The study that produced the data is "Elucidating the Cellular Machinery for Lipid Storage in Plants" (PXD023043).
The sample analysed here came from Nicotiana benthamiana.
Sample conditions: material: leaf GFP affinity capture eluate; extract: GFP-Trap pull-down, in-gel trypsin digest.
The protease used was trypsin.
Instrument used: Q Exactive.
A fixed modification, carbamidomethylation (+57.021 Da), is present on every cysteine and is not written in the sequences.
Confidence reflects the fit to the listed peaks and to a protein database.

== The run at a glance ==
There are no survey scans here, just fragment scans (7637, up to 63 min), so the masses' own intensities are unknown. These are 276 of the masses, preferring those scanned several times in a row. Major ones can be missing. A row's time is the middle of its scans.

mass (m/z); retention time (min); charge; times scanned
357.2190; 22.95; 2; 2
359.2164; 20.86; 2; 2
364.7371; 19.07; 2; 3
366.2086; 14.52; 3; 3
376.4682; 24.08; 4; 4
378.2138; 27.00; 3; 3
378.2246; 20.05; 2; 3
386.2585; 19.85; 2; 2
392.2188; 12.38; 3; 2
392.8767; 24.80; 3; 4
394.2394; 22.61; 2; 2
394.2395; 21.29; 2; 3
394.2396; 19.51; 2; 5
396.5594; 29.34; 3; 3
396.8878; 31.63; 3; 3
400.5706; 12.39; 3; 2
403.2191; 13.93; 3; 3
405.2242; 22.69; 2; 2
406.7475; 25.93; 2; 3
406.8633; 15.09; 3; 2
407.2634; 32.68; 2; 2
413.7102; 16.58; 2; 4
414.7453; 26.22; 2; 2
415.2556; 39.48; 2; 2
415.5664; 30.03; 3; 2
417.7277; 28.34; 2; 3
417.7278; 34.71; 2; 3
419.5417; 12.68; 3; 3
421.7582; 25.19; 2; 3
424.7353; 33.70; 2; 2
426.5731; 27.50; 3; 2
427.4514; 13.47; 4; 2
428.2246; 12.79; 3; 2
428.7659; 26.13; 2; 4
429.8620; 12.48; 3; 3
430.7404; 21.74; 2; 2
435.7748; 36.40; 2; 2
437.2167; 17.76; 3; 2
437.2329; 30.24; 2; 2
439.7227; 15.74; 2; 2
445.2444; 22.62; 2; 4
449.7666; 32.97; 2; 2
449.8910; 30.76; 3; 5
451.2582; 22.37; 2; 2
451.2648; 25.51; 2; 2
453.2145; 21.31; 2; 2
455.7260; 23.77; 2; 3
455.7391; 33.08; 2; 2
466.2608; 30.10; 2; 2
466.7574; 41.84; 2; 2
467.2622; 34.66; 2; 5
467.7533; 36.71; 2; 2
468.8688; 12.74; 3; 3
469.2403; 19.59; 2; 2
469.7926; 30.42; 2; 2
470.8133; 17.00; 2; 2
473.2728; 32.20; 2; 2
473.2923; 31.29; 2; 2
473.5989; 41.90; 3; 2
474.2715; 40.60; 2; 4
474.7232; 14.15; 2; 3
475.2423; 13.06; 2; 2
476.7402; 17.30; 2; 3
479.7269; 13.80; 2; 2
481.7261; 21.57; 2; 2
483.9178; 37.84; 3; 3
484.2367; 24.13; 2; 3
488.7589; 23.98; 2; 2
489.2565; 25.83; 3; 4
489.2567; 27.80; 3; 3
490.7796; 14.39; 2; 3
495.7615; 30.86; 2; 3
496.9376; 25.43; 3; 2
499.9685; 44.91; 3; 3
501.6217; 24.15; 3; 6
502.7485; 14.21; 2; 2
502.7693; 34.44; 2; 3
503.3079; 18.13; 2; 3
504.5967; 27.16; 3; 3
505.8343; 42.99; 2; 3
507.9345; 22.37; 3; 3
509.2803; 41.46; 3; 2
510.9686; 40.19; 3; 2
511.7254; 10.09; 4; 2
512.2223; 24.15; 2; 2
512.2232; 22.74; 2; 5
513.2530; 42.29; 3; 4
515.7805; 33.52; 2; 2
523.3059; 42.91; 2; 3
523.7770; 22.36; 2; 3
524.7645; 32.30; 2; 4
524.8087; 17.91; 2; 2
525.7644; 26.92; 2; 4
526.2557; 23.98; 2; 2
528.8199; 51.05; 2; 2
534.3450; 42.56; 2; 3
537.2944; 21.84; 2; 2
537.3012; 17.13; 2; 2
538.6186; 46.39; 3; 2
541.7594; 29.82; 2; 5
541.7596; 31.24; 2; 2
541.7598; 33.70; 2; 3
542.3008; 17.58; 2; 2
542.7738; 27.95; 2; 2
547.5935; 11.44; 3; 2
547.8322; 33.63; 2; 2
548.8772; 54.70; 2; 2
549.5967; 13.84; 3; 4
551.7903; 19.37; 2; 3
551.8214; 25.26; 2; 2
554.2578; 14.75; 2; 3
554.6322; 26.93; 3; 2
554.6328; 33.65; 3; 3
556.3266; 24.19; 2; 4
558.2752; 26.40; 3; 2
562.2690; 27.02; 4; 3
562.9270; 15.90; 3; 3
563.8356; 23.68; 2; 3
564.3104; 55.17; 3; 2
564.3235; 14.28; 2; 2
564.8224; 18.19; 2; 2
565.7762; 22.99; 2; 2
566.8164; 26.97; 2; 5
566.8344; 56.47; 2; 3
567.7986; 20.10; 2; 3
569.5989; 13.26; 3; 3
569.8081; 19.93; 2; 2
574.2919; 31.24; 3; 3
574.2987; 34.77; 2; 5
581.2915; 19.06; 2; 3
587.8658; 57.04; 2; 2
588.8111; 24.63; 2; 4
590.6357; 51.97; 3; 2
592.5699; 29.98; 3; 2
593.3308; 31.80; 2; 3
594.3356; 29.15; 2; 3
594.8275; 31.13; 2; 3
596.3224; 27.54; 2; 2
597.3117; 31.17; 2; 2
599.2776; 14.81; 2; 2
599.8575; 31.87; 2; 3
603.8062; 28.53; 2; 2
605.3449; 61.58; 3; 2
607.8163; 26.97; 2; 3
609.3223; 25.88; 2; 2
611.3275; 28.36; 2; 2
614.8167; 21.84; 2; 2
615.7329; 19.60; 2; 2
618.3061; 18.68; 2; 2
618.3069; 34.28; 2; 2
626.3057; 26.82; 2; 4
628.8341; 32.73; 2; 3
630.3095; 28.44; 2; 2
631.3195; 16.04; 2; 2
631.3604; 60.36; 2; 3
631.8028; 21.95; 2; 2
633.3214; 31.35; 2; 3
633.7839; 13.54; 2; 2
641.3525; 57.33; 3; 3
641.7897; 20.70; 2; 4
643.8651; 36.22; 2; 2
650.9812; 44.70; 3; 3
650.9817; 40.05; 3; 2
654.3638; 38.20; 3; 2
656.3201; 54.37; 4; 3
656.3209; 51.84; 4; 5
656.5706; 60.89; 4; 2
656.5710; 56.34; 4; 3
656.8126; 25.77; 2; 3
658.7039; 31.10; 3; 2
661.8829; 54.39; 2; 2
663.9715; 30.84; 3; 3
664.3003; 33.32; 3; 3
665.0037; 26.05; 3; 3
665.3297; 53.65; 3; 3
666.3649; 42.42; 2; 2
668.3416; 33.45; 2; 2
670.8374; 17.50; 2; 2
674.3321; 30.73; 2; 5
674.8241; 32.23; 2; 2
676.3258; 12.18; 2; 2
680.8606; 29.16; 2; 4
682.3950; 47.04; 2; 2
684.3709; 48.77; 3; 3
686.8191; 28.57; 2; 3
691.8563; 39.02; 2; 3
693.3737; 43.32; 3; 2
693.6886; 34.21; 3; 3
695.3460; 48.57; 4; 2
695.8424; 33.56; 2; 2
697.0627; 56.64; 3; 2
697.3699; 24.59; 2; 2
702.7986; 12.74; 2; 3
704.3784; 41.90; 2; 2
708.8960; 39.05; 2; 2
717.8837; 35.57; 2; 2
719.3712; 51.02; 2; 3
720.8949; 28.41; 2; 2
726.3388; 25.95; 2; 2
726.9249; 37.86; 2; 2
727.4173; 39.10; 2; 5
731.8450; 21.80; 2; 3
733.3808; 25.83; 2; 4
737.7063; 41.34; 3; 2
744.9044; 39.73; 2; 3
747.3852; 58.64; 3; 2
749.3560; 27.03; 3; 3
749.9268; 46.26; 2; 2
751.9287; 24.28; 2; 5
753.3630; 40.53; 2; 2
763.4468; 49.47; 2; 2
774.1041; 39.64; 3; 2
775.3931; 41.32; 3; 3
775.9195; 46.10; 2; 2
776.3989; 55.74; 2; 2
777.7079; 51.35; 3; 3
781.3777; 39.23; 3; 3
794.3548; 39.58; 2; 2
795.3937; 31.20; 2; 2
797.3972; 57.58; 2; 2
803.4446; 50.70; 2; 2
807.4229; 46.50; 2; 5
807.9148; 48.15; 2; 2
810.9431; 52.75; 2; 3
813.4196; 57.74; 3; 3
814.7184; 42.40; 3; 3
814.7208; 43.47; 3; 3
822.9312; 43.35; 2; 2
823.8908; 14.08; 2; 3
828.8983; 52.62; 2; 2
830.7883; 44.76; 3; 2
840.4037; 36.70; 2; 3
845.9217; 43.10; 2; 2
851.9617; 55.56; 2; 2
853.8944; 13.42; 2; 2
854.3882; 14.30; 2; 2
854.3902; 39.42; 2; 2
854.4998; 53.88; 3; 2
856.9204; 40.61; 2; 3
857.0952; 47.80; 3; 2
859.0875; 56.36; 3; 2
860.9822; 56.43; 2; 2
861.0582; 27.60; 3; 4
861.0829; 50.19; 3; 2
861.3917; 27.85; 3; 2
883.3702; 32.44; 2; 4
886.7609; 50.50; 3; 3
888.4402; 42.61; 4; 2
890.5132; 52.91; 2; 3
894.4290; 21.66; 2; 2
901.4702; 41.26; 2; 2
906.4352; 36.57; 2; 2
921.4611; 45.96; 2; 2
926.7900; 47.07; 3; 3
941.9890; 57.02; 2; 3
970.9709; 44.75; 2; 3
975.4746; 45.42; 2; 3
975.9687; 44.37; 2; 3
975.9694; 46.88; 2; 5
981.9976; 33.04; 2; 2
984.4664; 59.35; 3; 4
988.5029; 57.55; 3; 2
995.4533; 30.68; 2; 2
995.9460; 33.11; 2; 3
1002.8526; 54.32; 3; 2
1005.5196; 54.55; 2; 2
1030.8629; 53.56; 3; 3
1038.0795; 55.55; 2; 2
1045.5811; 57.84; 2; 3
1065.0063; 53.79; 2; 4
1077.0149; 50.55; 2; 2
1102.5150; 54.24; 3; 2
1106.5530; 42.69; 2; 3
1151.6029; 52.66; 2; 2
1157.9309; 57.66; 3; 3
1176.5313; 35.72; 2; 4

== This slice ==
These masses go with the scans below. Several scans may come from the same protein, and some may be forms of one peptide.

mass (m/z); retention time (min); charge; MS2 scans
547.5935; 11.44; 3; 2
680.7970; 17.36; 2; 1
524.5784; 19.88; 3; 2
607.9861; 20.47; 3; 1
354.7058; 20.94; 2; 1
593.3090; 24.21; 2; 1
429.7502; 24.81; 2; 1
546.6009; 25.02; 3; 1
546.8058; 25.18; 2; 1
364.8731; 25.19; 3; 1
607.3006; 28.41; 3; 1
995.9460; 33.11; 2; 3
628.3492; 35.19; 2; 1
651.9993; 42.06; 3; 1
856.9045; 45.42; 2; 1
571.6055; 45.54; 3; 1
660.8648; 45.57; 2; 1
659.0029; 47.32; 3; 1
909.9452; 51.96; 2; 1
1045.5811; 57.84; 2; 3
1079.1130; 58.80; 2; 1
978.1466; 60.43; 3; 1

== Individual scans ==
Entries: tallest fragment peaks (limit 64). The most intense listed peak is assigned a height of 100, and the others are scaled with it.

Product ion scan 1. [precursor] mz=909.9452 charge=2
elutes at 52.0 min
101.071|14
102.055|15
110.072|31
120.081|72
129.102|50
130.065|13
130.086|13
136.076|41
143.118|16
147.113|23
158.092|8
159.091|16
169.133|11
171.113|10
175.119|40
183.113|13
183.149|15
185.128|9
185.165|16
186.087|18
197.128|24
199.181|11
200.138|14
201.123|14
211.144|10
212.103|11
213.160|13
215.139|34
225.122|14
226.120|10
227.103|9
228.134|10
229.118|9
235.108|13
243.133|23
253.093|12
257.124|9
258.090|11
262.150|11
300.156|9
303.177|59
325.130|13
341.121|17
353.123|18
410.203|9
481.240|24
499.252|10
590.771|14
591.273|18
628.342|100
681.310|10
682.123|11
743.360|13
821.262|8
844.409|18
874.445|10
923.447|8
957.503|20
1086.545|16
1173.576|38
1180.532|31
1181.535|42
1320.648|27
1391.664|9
Putative IDs:
1. ELANAFSELTDPLDQR (confident)
Fragment matches:
175.119,y1 +R
303.177,y2 +Q
628.342,y5 +PLD
743.360,y6 +D
844.409,y7 +T
957.503,y8 +L
1086.545,y9 +E
1173.576,y10 +S
1320.648,y11 +F
1391.664,y12 +A
243.133,b2 +EL
499.252,b5 +ANA
158.092,y1-NH3
225.122,b2-H2O
410.203,b4-H2O
481.240,b5-H2O
102.055,a1
215.139,a2
183.149,internal PL-CO
185.128,internal LA
186.087,internal AN
201.123,internal LD-CO
211.144,internal PL
229.118,internal LD
235.108,internal FS
257.124,internal ANA
101.071,imm. Q
120.081,imm. F

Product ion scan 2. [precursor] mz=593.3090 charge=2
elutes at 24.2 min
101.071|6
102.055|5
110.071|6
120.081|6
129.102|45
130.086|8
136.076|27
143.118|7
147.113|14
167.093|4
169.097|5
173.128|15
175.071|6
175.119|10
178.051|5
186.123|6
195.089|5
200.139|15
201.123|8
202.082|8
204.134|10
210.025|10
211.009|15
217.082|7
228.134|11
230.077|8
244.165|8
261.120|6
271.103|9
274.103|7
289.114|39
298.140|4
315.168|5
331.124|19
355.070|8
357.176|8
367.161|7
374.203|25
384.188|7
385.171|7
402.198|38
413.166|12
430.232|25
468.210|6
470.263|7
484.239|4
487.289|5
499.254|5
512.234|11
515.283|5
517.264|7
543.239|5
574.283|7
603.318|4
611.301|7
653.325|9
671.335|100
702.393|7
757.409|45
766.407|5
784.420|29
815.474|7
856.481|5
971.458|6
Putative IDs: no confident match

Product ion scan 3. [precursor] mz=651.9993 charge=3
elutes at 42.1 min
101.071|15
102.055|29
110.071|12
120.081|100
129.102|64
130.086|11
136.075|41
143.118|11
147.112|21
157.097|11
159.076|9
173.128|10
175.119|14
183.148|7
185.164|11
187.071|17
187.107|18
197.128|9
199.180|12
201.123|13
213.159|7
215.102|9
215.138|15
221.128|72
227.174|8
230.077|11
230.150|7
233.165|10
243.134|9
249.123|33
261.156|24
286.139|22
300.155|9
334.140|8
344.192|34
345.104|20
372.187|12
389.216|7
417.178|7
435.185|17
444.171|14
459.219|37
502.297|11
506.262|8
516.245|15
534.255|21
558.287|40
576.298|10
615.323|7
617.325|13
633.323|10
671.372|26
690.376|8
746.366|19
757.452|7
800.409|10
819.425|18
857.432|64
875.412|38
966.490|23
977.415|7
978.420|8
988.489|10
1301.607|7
Putative IDs:
1. IKGVEYEFIEEDLQNK (confident)
Fragment matches:
147.112,y1 +K
261.156,y2 +N
389.216,y3 +Q
502.297,y4 +L
617.325,y5 +D
746.366,y6 +E
875.412,y7 +E
988.489,y8 +I
690.376,b6
819.425,b7 +E
966.490,b8 +F
129.102,y1-H2O
130.086,y1-NH3
372.187,y3-NH3
286.139,internal GVE
101.071,imm. Q
102.055,imm. E
120.081,imm. F
136.075,imm. Y

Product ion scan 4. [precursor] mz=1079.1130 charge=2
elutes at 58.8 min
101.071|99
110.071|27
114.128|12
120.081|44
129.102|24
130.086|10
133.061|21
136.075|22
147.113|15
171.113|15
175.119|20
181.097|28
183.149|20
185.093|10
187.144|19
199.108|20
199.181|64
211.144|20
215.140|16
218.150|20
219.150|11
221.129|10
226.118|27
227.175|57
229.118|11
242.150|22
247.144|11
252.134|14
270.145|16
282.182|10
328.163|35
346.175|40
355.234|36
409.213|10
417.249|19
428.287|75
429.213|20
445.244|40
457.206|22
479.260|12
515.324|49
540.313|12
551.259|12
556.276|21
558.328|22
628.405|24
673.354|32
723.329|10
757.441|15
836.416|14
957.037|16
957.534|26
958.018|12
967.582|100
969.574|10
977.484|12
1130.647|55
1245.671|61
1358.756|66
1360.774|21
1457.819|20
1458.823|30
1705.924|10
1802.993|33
Putative IDs:
1. LLQPTFVLDYPIEISPLAK (confident)
Fragment matches:
147.113,y1 +K
218.150,y2 +A
428.287,y4 +PL
515.324,y5 +S
628.405,y6 +I
757.441,y7 +E
967.582,y9 +PI
1130.647,y10 +Y
1245.671,y11 +D
1358.756,y12 +L
1457.819,y13 +V
1802.993,y16 +PTF
227.175,b2 +LL
355.234,b3 +Q
129.102,y1-H2O
130.086,y1-NH3
199.181,a2
171.113,internal PT-CO
181.097,internal PT-H2O
183.149,internal PI-CO
185.093,internal SP
199.108,internal PT
211.144,internal PI
219.150,internal FV-CO
226.118,internal QP
229.118,internal LD
242.150,internal LQ
247.144,internal FV
282.182,internal PLA
328.163,internal PTF-H2O
346.175,internal PTF
445.244,internal PTFV
558.328,internal PTFVL
673.354,internal PTFVLD
101.071,imm. Q
120.081,imm. F
136.075,imm. Y
1458.823,y13 13C

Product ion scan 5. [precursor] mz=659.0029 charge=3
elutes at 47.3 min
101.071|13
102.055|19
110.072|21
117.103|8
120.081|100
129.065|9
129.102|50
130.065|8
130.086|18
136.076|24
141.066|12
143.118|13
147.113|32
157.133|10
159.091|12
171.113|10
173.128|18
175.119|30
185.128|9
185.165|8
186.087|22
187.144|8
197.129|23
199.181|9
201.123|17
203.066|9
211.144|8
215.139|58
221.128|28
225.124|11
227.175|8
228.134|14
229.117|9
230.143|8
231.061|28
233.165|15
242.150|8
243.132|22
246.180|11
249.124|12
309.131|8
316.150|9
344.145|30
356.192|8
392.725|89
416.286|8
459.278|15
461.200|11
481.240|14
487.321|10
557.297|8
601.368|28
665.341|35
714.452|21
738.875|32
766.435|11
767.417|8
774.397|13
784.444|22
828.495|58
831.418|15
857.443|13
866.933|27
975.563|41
Against scan 1, the neutral mass is about 156.11 Da heavier. The peaks in common include scan 1's b2 and y1. Moved by the same mass: that scan's y2 to 459.278 (y3 here), y5 to 784.444 (y6 here).
Putative IDs:
1. ELANAFSELTDPLDQRR (confident)
Fragment matches:
175.119,y1 +R
459.278,y3 +QR
230.143,y3++
784.444,y6 +PLD
392.725,y6++
665.341,y11++
738.875,y12++ +F
774.397,y13++ +A
831.418,y14++ +N
866.933,y15++ +A
243.132,b2 +EL
766.435,y6-H2O
767.417,y6-NH3
225.124,b2-H2O
481.240,b5-H2O
102.055,a1
215.139,a2
157.133,internal LA-CO
185.128,internal LA
186.087,internal AN
201.123,internal LD-CO
211.144,internal PL
229.117,internal LD
101.071,imm. Q
120.081,imm. F
Another precursor seems to contribute: DDLFNINAGIVK/2 at m/z 659.86, with y1 147.113, b2 231.061, y2 246.180, b3 344.145, y4 416.286, y5 487.321, y6 601.368, y7 714.452, y8 828.495, y9 975.563

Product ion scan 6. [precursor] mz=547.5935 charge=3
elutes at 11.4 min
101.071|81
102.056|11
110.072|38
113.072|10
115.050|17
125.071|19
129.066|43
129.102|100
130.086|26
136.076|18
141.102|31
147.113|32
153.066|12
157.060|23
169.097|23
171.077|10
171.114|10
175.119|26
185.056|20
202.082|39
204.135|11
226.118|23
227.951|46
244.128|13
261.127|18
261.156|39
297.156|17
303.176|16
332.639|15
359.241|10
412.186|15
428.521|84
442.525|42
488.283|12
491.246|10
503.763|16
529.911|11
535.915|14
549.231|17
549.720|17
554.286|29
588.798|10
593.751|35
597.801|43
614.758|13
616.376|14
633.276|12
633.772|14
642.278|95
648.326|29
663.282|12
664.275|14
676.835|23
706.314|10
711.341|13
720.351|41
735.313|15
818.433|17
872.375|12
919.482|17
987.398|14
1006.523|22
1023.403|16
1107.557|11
Putative IDs:
1. SNSGTSTSTSDKEAIR (confident)
Fragment matches:
175.119,y1 +R
359.241,y3 +AI
488.283,y4 +E
616.376,y5 +K
818.433,y7 +SD
919.482,y8 +T
1006.523,y9 +S
503.763,y9++
1107.557,y10 +T
554.286,y10++
597.801,y11++ +S
648.326,y12++ +T
676.835,y13++ +G
720.351,y14++ +S
202.082,b2 +SN
588.798,y11-H2O++
711.341,y14-H2O++
185.056,b2-NH3
102.056,imm. E

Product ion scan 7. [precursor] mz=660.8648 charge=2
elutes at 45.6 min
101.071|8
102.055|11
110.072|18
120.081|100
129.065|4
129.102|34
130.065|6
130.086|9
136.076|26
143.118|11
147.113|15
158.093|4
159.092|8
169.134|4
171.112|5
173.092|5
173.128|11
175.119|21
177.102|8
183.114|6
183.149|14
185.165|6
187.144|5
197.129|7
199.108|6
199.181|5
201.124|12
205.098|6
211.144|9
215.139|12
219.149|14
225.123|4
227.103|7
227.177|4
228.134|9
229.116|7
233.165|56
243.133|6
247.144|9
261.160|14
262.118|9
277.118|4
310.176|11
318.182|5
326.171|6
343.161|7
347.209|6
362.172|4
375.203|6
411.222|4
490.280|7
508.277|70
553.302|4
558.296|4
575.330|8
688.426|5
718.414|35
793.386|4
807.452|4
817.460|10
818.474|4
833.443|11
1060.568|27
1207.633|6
Putative IDs:
1. IFGGLDPIPTYK (confident)
Fragment matches:
147.113,y1 +K
310.176,y2 +Y
411.222,y3 +T
508.277,y4 +P
718.414,y6 +PI
833.443,y7 +D
1060.568,y10 +GGL
1207.633,y11 +F
261.160,b2 +IF
318.182,b3 +G
375.203,b4 +G
129.102,y1-H2O
130.086,y1-NH3
233.165,a2
347.209,a4
143.118,internal GL-CO
171.112,internal GL
177.102,internal FG-CO
183.149,internal PI-CO
199.108,internal PT
201.124,internal LD-CO
205.098,internal FG
211.144,internal PI
228.134,internal GGL
229.116,internal LD
262.118,internal FGG
326.171,internal LDP
343.161,internal GGLD
362.172,internal PTY
120.081,imm. F
136.076,imm. Y

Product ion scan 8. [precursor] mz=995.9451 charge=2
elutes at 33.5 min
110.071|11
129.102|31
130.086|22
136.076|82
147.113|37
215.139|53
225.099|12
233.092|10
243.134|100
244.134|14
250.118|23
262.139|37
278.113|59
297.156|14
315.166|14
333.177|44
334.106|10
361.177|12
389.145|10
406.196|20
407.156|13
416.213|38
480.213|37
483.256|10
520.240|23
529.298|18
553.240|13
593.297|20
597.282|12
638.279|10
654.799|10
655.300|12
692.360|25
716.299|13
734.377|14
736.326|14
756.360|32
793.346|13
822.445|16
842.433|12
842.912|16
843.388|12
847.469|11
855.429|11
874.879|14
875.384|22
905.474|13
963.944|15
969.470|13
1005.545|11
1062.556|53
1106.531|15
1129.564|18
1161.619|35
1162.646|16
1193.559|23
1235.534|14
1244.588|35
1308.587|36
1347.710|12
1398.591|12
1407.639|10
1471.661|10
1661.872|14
Putative IDs: unidentified

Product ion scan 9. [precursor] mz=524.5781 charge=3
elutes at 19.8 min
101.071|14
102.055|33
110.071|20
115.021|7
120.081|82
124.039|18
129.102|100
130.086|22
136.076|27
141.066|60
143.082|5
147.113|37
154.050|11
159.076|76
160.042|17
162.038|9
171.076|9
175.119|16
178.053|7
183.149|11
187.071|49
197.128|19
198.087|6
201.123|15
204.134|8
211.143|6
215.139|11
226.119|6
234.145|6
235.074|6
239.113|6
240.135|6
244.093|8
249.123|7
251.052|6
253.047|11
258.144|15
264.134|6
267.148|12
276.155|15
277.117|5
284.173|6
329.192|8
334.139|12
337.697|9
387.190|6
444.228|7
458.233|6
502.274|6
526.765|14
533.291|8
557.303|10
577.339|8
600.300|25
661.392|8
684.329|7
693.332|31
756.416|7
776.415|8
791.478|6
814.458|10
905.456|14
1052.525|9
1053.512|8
Putative IDs:
1. GEGEFFEDKKEEK (confident)
Fragment matches:
147.113,y1 +K
276.155,y2 +E
533.291,y4 +KE
267.148,y4++
661.392,y5 +K
776.415,y6 +D
905.456,y7 +E
1052.525,y8 +F
526.765,y8++
600.300,y9++ +F
693.332,y11++ +GE
187.071,b2 +GE
244.093,b3 +G
129.102,y1-H2O
130.086,y1-NH3
258.144,y2-H2O
387.190,y3-H2O
444.228,y7-H2O++
684.329,y11-H2O++
159.076,a2
249.123,internal EF-CO
277.117,internal EF
334.139,internal GEF
102.055,imm. E
120.081,imm. F

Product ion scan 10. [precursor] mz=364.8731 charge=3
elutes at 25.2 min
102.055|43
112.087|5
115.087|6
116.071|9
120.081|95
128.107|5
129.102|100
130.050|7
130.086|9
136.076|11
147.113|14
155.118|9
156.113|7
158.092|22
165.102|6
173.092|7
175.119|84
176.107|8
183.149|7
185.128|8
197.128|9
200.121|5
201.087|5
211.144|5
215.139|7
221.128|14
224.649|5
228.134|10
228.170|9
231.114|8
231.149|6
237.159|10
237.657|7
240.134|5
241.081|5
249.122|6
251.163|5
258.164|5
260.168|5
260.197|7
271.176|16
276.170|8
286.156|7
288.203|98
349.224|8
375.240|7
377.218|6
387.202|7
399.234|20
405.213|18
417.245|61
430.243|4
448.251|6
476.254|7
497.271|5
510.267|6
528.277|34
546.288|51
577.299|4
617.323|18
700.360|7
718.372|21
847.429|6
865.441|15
Putative IDs:
1. VKFTAEELR (confident)
Fragment matches:
175.119,y1 +R
288.203,y2 +L
417.245,y3 +E
546.288,y4 +E
617.323,y5 +A
718.372,y6 +T
865.441,y7 +F
497.271,y8++ +K
228.170,b2 +VK
375.240,b3 +F
158.092,y1-NH3
271.176,y2-NH3
399.234,y3-H2O
200.121,y3-H2O++
528.277,y4-H2O
700.360,y6-H2O
847.429,y7-H2O
211.144,b2-NH3
173.092,internal TA
201.087,internal AE
221.128,internal FT-CO
231.114,internal FT-H2O
249.122,internal FT
276.170,internal KF
377.218,internal KFT
102.055,imm. E
112.087,imm. R-NH3
120.081,imm. F

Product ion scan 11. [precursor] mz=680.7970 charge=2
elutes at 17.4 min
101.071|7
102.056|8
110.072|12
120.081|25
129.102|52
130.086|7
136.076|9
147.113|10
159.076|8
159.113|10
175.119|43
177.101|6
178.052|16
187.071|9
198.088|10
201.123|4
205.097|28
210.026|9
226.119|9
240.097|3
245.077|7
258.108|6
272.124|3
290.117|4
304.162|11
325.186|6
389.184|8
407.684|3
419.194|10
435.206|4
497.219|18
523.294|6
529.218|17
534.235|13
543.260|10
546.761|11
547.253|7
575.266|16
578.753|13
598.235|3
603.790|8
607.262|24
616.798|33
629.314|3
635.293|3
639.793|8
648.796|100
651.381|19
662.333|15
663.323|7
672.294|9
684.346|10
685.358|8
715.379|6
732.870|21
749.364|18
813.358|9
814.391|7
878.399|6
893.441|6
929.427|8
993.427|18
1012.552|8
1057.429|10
Putative IDs:
1. FGVDESKM(ox)M(ox)ER (confident)
Fragment matches:
175.119,y1 +R
598.235,y4 +M(ox)M(ox)E
813.358,y6 +SK
578.753,y9++ +VDE
607.262,y10++ +G
205.097,b2 +FG
304.162,b3 +V
419.194,b4 +D
1057.429,b9
529.218,b9++
534.235,y4-CH4SO
662.333,y5-CH4SO
749.364,y6-CH4SO
878.399,y7-CH4SO
993.427,y8-CH4SO
575.266,y10-CH4SO++
177.101,a2
648.796,precursor-CH4SO++
272.124,internal GVD
102.056,imm. E
120.081,imm. F

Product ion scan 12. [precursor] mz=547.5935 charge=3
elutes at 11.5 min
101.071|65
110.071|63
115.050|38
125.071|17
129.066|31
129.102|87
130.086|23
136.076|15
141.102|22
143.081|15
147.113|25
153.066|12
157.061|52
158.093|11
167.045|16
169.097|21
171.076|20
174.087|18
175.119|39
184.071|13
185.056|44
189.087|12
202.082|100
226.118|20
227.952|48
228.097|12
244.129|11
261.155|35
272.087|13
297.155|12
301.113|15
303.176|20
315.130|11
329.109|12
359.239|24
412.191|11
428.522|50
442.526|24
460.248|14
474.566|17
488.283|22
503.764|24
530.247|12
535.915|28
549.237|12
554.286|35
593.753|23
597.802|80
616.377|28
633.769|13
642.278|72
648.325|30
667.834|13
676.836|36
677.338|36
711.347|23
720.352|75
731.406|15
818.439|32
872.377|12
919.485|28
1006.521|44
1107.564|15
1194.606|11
The same precursor as scan 6 and at about the same time. The peaks in common include scan 6's y9, y9++, y10, y10++, y11++, y12++, y13++ and y14++.
Putative IDs:
1. SNSGTSTSTSDKEAIR (confident)
Fragment matches:
175.119,y1 +R
359.239,y3 +AI
488.283,y4 +E
616.377,y5 +K
731.406,y6 +D
818.439,y7 +S
919.485,y8 +T
460.248,y8++
1006.521,y9 +S
503.764,y9++
1107.564,y10 +T
554.286,y10++
1194.606,y11 +S
597.802,y11++
648.325,y12++ +T
676.836,y13++ +G
720.352,y14++ +S
202.082,b2 +SN
158.093,y1-NH3
667.834,y13-H2O++
711.347,y14-H2O++
184.071,b2-H2O
185.056,b2-NH3
272.087,b3-NH3
329.109,b4-NH3
174.087,a2
171.076,internal TS-H2O
189.087,internal TS
244.129,internal DK
677.338,y13++ 13C

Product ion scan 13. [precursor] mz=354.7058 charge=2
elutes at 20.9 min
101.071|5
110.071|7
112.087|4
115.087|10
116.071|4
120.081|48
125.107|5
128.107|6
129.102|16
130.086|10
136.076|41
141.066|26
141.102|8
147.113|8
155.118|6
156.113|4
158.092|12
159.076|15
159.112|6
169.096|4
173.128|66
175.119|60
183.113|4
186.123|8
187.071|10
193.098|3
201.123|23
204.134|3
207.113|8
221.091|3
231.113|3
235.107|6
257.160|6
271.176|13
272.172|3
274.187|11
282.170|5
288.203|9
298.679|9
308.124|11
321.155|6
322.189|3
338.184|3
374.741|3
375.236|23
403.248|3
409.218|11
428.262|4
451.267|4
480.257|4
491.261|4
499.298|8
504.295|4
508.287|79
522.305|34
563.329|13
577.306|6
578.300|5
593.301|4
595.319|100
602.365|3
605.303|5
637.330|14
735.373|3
Putative IDs: no confident match

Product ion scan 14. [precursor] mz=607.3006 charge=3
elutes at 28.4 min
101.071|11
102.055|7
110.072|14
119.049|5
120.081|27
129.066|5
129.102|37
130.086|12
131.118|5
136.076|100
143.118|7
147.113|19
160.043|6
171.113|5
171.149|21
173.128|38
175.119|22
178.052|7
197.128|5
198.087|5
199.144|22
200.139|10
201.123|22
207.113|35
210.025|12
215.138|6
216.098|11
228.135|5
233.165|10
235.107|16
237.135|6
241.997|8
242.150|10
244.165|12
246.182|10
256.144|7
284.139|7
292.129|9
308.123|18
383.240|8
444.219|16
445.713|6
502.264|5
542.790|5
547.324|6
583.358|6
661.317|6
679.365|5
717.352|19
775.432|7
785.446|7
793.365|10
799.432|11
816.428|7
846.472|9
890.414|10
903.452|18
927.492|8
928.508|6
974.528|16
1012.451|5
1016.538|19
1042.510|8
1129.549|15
Putative IDs: no reliable match

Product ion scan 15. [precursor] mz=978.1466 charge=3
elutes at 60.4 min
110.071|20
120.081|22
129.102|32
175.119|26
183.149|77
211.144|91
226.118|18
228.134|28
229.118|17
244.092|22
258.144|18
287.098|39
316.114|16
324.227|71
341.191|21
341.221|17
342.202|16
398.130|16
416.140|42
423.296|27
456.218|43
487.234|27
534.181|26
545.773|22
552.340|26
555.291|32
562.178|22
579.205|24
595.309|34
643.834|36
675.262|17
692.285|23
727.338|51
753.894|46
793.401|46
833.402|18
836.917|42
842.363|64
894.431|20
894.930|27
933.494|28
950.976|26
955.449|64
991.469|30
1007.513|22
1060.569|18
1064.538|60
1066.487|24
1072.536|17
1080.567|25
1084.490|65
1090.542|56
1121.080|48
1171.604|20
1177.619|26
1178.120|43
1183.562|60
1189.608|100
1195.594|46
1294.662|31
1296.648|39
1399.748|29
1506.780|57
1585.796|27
Putative IDs:
1. N(deam)GNEYLINLIDSPGHVDFSSEVTAALR (possible)
2. NGN(deam)EYLINLIDSPGHVDFSSEVTAALR (possible)
Fragment matches (first sequence):
175.119,y1 +R
933.494,y9
1080.567,y10 +F
1195.594,y11 +D
1294.662,y12 +V
1585.796,y15 +PGH
793.401,y15++
836.917,y16++ +S
894.431,y17++ +D
950.976,y18++ +I
1007.513,y19++ +L
1064.538,y20++ +N
1121.080,y21++ +I
1177.619,y22++ +L
287.098,b3 +N(deam)GN
416.140,b4 +E
579.205,b5 +Y
692.285,b6 +L
398.130,b4-H2O
562.178,b5-NH3
675.262,b6-NH3
991.469,b18-H2O++
342.202,internal LID
110.071,imm. H
120.081,imm. F
894.930,y17++ 13C
1178.120,y22++ 13C

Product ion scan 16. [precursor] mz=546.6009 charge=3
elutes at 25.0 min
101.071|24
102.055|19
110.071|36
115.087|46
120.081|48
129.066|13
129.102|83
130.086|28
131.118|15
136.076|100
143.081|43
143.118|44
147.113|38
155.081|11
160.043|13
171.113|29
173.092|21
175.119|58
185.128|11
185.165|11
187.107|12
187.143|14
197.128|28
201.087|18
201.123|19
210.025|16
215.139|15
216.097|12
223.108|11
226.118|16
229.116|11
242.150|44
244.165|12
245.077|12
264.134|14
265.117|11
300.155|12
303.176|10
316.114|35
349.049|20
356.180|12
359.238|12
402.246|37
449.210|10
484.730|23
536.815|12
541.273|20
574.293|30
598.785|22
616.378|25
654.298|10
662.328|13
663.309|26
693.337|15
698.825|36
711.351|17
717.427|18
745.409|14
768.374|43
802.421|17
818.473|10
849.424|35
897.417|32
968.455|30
Putative IDs:
1. AAVAEDLAEGHGDVGAR (confident)
Fragment matches:
175.119,y1 +R
303.176,y3 +GA
402.246,y4 +V
574.293,y6 +GD
711.351,y7 +H
356.180,y7++
768.374,y8 +G
897.417,y9 +E
449.210,y9++
968.455,y10 +A
484.730,y10++
541.273,y11++ +L
598.785,y12++ +D
663.309,y13++ +E
698.825,y14++ +A
143.081,b2 +AA
242.150,b3 +V
693.337,y7-H2O
654.298,y13-H2O++
115.087,a2
300.155,internal VAE
316.114,internal AED
102.055,imm. E
110.071,imm. H

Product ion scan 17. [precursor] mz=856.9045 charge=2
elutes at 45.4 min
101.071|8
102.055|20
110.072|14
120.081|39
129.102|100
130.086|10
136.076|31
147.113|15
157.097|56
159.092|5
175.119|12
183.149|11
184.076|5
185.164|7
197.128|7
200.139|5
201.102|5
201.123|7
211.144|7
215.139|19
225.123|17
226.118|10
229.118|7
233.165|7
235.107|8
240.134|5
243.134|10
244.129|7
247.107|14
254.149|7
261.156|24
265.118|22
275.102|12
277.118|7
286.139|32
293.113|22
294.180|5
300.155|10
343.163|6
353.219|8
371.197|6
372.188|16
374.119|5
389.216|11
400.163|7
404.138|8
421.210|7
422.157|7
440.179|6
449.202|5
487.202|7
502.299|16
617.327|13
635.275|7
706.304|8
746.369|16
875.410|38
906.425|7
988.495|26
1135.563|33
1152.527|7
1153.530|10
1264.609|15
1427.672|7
Compared with scan 3, the neutral mass is about 241.18 Da lighter. The peaks in common include scan 3's y1, y2, y3, y4, y5, y6, y7 and y8. Shifted by that mass: that scan's b6 to 449.202 (b4 here).
Putative IDs:
1. GVEYEFIEEDLQNK (confident)
Fragment matches:
147.113,y1 +K
261.156,y2 +N
389.216,y3 +Q
502.299,y4 +L
617.327,y5 +D
746.369,y6 +E
875.410,y7 +E
988.495,y8 +I
1135.563,y9 +F
1264.609,y10 +E
1427.672,y11 +Y
157.097,b2 +GV
286.139,b3 +E
449.202,b4 +Y
130.086,y1-NH3
244.129,y2-NH3
372.188,y3-NH3
129.102,a2
421.210,a4
201.123,internal VE-CO
215.139,internal IE-CO
225.123,internal IE-H2O
229.118,internal VE
243.134,internal IE
265.118,internal EY-CO
275.102,internal EY-H2O
277.118,internal EF
293.113,internal EY
374.119,internal EED
422.157,internal EYE
440.179,internal YEF
487.202,internal IEED
101.071,imm. Q
102.055,imm. E
120.081,imm. F
136.076,imm. Y

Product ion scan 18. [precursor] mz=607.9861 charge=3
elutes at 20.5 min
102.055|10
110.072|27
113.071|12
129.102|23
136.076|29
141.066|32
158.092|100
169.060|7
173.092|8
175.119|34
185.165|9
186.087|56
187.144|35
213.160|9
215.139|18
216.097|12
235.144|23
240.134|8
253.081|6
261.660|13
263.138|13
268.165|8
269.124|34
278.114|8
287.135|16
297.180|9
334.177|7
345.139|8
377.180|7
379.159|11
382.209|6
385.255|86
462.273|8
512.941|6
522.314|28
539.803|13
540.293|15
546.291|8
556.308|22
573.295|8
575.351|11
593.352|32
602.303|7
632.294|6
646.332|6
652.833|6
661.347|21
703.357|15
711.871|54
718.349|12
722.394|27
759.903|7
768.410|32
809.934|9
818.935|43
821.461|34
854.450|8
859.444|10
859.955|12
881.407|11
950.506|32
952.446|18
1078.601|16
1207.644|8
Putative IDs:
1. NATLTNEKEVEAHPIR (confident)
Fragment matches:
175.119,y1 +R
385.255,y3 +PI
522.314,y4 +H
261.660,y4++
593.352,y5 +A
297.180,y5++
722.394,y6 +E
821.461,y7 +V
950.506,y8 +E
1078.601,y9 +K
539.803,y9++
1207.644,y10 +E
661.347,y11++ +N
711.871,y12++ +T
768.410,y13++ +L
818.935,y14++ +T
546.291,y14+++
854.450,y15++ +A
186.087,b2 +NA
287.135,b3 +T
652.833,y11-NH3++
703.357,y12-NH3++
759.903,y13-NH3++
809.934,y14-H2O++
169.060,b2-NH3
269.124,b3-H2O
382.209,b4-H2O
158.092,a2
173.092,internal AT
187.144,internal TL-CO
215.139,internal TL
216.097,internal TN
345.139,internal TNE
102.055,imm. E
110.072,imm. H

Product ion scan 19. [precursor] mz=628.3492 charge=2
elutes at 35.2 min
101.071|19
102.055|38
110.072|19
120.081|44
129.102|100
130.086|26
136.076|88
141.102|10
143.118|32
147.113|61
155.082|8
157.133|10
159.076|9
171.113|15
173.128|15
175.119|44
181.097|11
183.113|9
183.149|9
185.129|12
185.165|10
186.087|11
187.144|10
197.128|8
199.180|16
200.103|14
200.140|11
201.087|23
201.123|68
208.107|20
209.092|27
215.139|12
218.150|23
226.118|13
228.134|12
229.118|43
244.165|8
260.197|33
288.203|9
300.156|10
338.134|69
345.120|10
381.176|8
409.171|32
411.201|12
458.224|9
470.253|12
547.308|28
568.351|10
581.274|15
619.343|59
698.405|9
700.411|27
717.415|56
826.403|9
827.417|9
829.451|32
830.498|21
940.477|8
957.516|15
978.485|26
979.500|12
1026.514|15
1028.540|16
Putative IDs:
1. QPEALGISAELK (confident)
Fragment matches:
147.113,y1 +K
260.197,y2 +L
547.308,y5 +SAE
717.415,y7 +GI
830.498,y8 +L
226.118,b2 +QP
129.102,y1-H2O
130.086,y1-NH3
208.107,b2-H2O
209.092,b2-NH3
338.134,b3-NH3
409.171,b4-NH3
978.485,b10-H2O
101.071,a1
619.343,precursor-H2O++
102.055,imm. E

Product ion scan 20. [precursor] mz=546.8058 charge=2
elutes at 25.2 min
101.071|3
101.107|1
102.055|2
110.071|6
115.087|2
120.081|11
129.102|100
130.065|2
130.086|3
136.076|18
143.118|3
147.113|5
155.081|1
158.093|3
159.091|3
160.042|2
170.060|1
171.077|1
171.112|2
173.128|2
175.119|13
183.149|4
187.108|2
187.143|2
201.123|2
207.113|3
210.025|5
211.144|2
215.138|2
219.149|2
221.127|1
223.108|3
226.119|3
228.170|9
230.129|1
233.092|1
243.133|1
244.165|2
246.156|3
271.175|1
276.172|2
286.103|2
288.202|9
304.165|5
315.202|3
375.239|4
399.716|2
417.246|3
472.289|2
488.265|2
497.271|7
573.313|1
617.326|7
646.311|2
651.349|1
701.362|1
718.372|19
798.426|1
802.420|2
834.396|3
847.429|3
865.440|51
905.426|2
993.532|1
The same neutral mass as scan 10, in a different charge state and at about the same time. The peaks in common include scan 10's b3, y1, y2, y3, y5, y6, y7 and y8++.
Putative IDs:
1. VKFTAEELR (confident)
Fragment matches:
175.119,y1 +R
288.202,y2 +L
417.246,y3 +E
617.326,y5 +AE
718.372,y6 +T
865.440,y7 +F
993.532,y8 +K
497.271,y8++
228.170,b2 +VK
375.239,b3 +F
158.093,y1-NH3
271.175,y2-NH3
847.429,y7-H2O
488.265,y8-H2O++
211.144,b2-NH3
101.107,imm. K
102.055,imm. E
120.081,imm. F

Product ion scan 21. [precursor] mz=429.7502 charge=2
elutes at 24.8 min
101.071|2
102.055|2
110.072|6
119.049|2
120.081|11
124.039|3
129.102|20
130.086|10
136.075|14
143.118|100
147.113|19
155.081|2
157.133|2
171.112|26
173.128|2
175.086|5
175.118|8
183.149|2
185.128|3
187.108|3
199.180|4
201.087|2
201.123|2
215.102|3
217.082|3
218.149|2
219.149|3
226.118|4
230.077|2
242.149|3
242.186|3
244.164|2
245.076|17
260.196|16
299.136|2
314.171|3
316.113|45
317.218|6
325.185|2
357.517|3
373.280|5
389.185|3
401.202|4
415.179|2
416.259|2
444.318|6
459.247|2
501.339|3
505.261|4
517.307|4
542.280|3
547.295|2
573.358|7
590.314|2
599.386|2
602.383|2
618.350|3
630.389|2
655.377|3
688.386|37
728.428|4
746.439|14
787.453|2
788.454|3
Putative IDs:
1. AVDEALIK (confident)
Fragment matches:
147.113,y1 +K
260.196,y2 +I
373.280,y3 +L
444.318,y4 +A
573.358,y5 +E
688.386,y6 +D
787.453,y7 +V
171.112,b2 +AV
415.179,b4 +DE
129.102,y1-H2O
130.086,y1-NH3
242.186,y2-H2O
143.118,a2
157.133,internal AL-CO
185.128,internal AL
187.108,internal VD-CO
201.087,internal EA
215.102,internal VD
217.082,internal DE-CO
245.076,internal DE
314.171,internal EAL
316.113,internal DEA
102.055,imm. E

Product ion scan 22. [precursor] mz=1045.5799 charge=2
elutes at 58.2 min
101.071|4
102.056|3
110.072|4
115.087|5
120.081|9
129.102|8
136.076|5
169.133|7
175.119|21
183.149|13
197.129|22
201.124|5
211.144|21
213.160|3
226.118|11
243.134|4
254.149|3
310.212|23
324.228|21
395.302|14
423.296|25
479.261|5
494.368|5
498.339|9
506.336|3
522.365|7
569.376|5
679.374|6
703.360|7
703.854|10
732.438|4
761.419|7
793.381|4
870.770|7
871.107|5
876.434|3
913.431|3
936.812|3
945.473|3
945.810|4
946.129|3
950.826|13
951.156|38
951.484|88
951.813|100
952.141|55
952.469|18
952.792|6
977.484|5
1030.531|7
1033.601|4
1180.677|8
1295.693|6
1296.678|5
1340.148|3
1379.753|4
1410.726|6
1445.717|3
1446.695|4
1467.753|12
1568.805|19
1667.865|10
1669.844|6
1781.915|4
Putative IDs: unassigned

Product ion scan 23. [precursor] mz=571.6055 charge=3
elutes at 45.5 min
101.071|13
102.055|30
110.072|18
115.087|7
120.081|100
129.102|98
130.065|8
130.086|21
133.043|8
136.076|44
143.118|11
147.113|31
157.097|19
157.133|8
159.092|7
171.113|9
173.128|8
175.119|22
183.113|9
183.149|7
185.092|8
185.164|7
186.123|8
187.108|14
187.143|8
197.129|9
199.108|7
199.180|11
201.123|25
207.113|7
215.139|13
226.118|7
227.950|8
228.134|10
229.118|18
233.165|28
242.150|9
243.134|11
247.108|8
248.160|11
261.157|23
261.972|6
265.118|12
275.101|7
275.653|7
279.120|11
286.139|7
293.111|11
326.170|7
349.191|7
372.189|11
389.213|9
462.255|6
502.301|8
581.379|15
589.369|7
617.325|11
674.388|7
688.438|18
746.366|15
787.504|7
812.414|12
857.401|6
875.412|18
The same neutral mass as scan 17, in a different charge state and at about the same time. Shared peaks include that scan's b3, y1, y2, y3, y4, y5, y6 and y7.
Putative IDs:
1. GVEYEFIEEDLQNK (confident)
Fragment matches:
147.113,y1 +K
261.157,y2 +N
389.213,y3 +Q
502.301,y4 +L
617.325,y5 +D
746.366,y6 +E
875.412,y7 +E
157.097,b2 +GV
286.139,b3 +E
130.086,y1-NH3
372.189,y3-NH3
857.401,y7-H2O
129.102,a2
201.123,internal VE-CO
215.139,internal IE-CO
229.118,internal VE
242.150,internal LQ
243.134,internal IE
265.118,internal EY-CO
275.101,internal EY-H2O
293.111,internal EY
101.071,imm. Q
102.055,imm. E
120.081,imm. F
136.076,imm. Y

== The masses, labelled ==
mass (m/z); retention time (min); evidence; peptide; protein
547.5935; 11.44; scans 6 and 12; SNSGTSTSTSDKEAIR; Lysine--tRNA ligase (A0A1S4ARI0)
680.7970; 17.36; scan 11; FGVDESKM(ox)M(ox)ER; Elongation factor 2 (A0A1U7YHJ7)
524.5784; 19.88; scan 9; GEGEFFEDKKEEK; 60S ribosomal protein L6-like isoform X1 (A0A1U7WD54)
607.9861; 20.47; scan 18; NATLTNEKEVEAHPIR; Elongation factor 2 (A0A1U7YHJ7)
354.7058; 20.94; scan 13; unassigned; -
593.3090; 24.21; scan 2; unassigned; -
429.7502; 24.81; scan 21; AVDEALIK; 60S ribosomal protein L6-like isoform X1 (A0A1U7WD54)
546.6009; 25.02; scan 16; AAVAEDLAEGHGDVGAR; Malic enzyme (A0A1U7XW71)
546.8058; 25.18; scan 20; VKFTAEELR; Elongation factor 2 (A0A1U7YHJ7)
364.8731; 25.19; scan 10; VKFTAEELR; Elongation factor 2 (A0A1U7YHJ7)
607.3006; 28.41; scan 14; unassigned; -
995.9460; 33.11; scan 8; unassigned; -
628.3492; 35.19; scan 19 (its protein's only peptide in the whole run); QPEALGISAELK; LOW QUALITY PROTEIN: ferredoxin-A (A0A1U7XAY4) (rests on one peptide)
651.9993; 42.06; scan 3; IKGVEYEFIEEDLQNK; Probable glutathione S-transferase (A0A1U7XJ87)
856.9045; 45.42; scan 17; GVEYEFIEEDLQNK; Probable glutathione S-transferase (A0A1U7XJ87)
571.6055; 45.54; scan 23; GVEYEFIEEDLQNK; Probable glutathione S-transferase (A0A1U7XJ87)
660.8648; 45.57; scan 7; IFGGLDPIPTYK; phenylalanine--tRNA ligase (A0A1U7X5N2)
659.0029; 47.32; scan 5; ELANAFSELTDPLDQRR; Lysine--tRNA ligase (A0A1S4ARI0)
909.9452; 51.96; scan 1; ELANAFSELTDPLDQR; Lysine--tRNA ligase (A0A1S4ARI0)
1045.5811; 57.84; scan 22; unassigned; -
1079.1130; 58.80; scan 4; LLQPTFVLDYPIEISPLAK; Lysine--tRNA ligase (A0A1S4ARI0)
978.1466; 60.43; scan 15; N(deam)GNEYLINLIDSPGHVDFSSEVTAALR (site uncertain); Elongation factor 2 (A0A1U7YHJ7)

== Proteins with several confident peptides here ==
- Scans 1, 4, 5, 6 and 12: 4 peptides of Lysine--tRNA ligase (LOC107800449, A0A1S4ARI0, Nicotiana tabacum). These scans cover residues 59-74, 450-468 and 488-504 of its 592 residues.
- Scans 3, 17 and 23: 2 peptides of Probable glutathione S-transferase (LOC104237293, A0A1U7XJ87, Nicotiana sylvestris). These scans cover residues 24-39 of its 219 residues.
- Scans 9 and 21: 2 peptides of 60S ribosomal protein L6-like isoform X1 (LOC104222608, A0A1U7WD54, Nicotiana sylvestris). These scans cover residues 168-180 and 194-201 of its 230 residues.
- Scans 10, 11, 15, 18 and 20: 4 peptides of Elongation factor 2 (LOC104247157, A0A1U7YHJ7, Nicotiana sylvestris). These scans cover residues 2-10, 94-120, 233-243 and 464-479 of its 850 residues.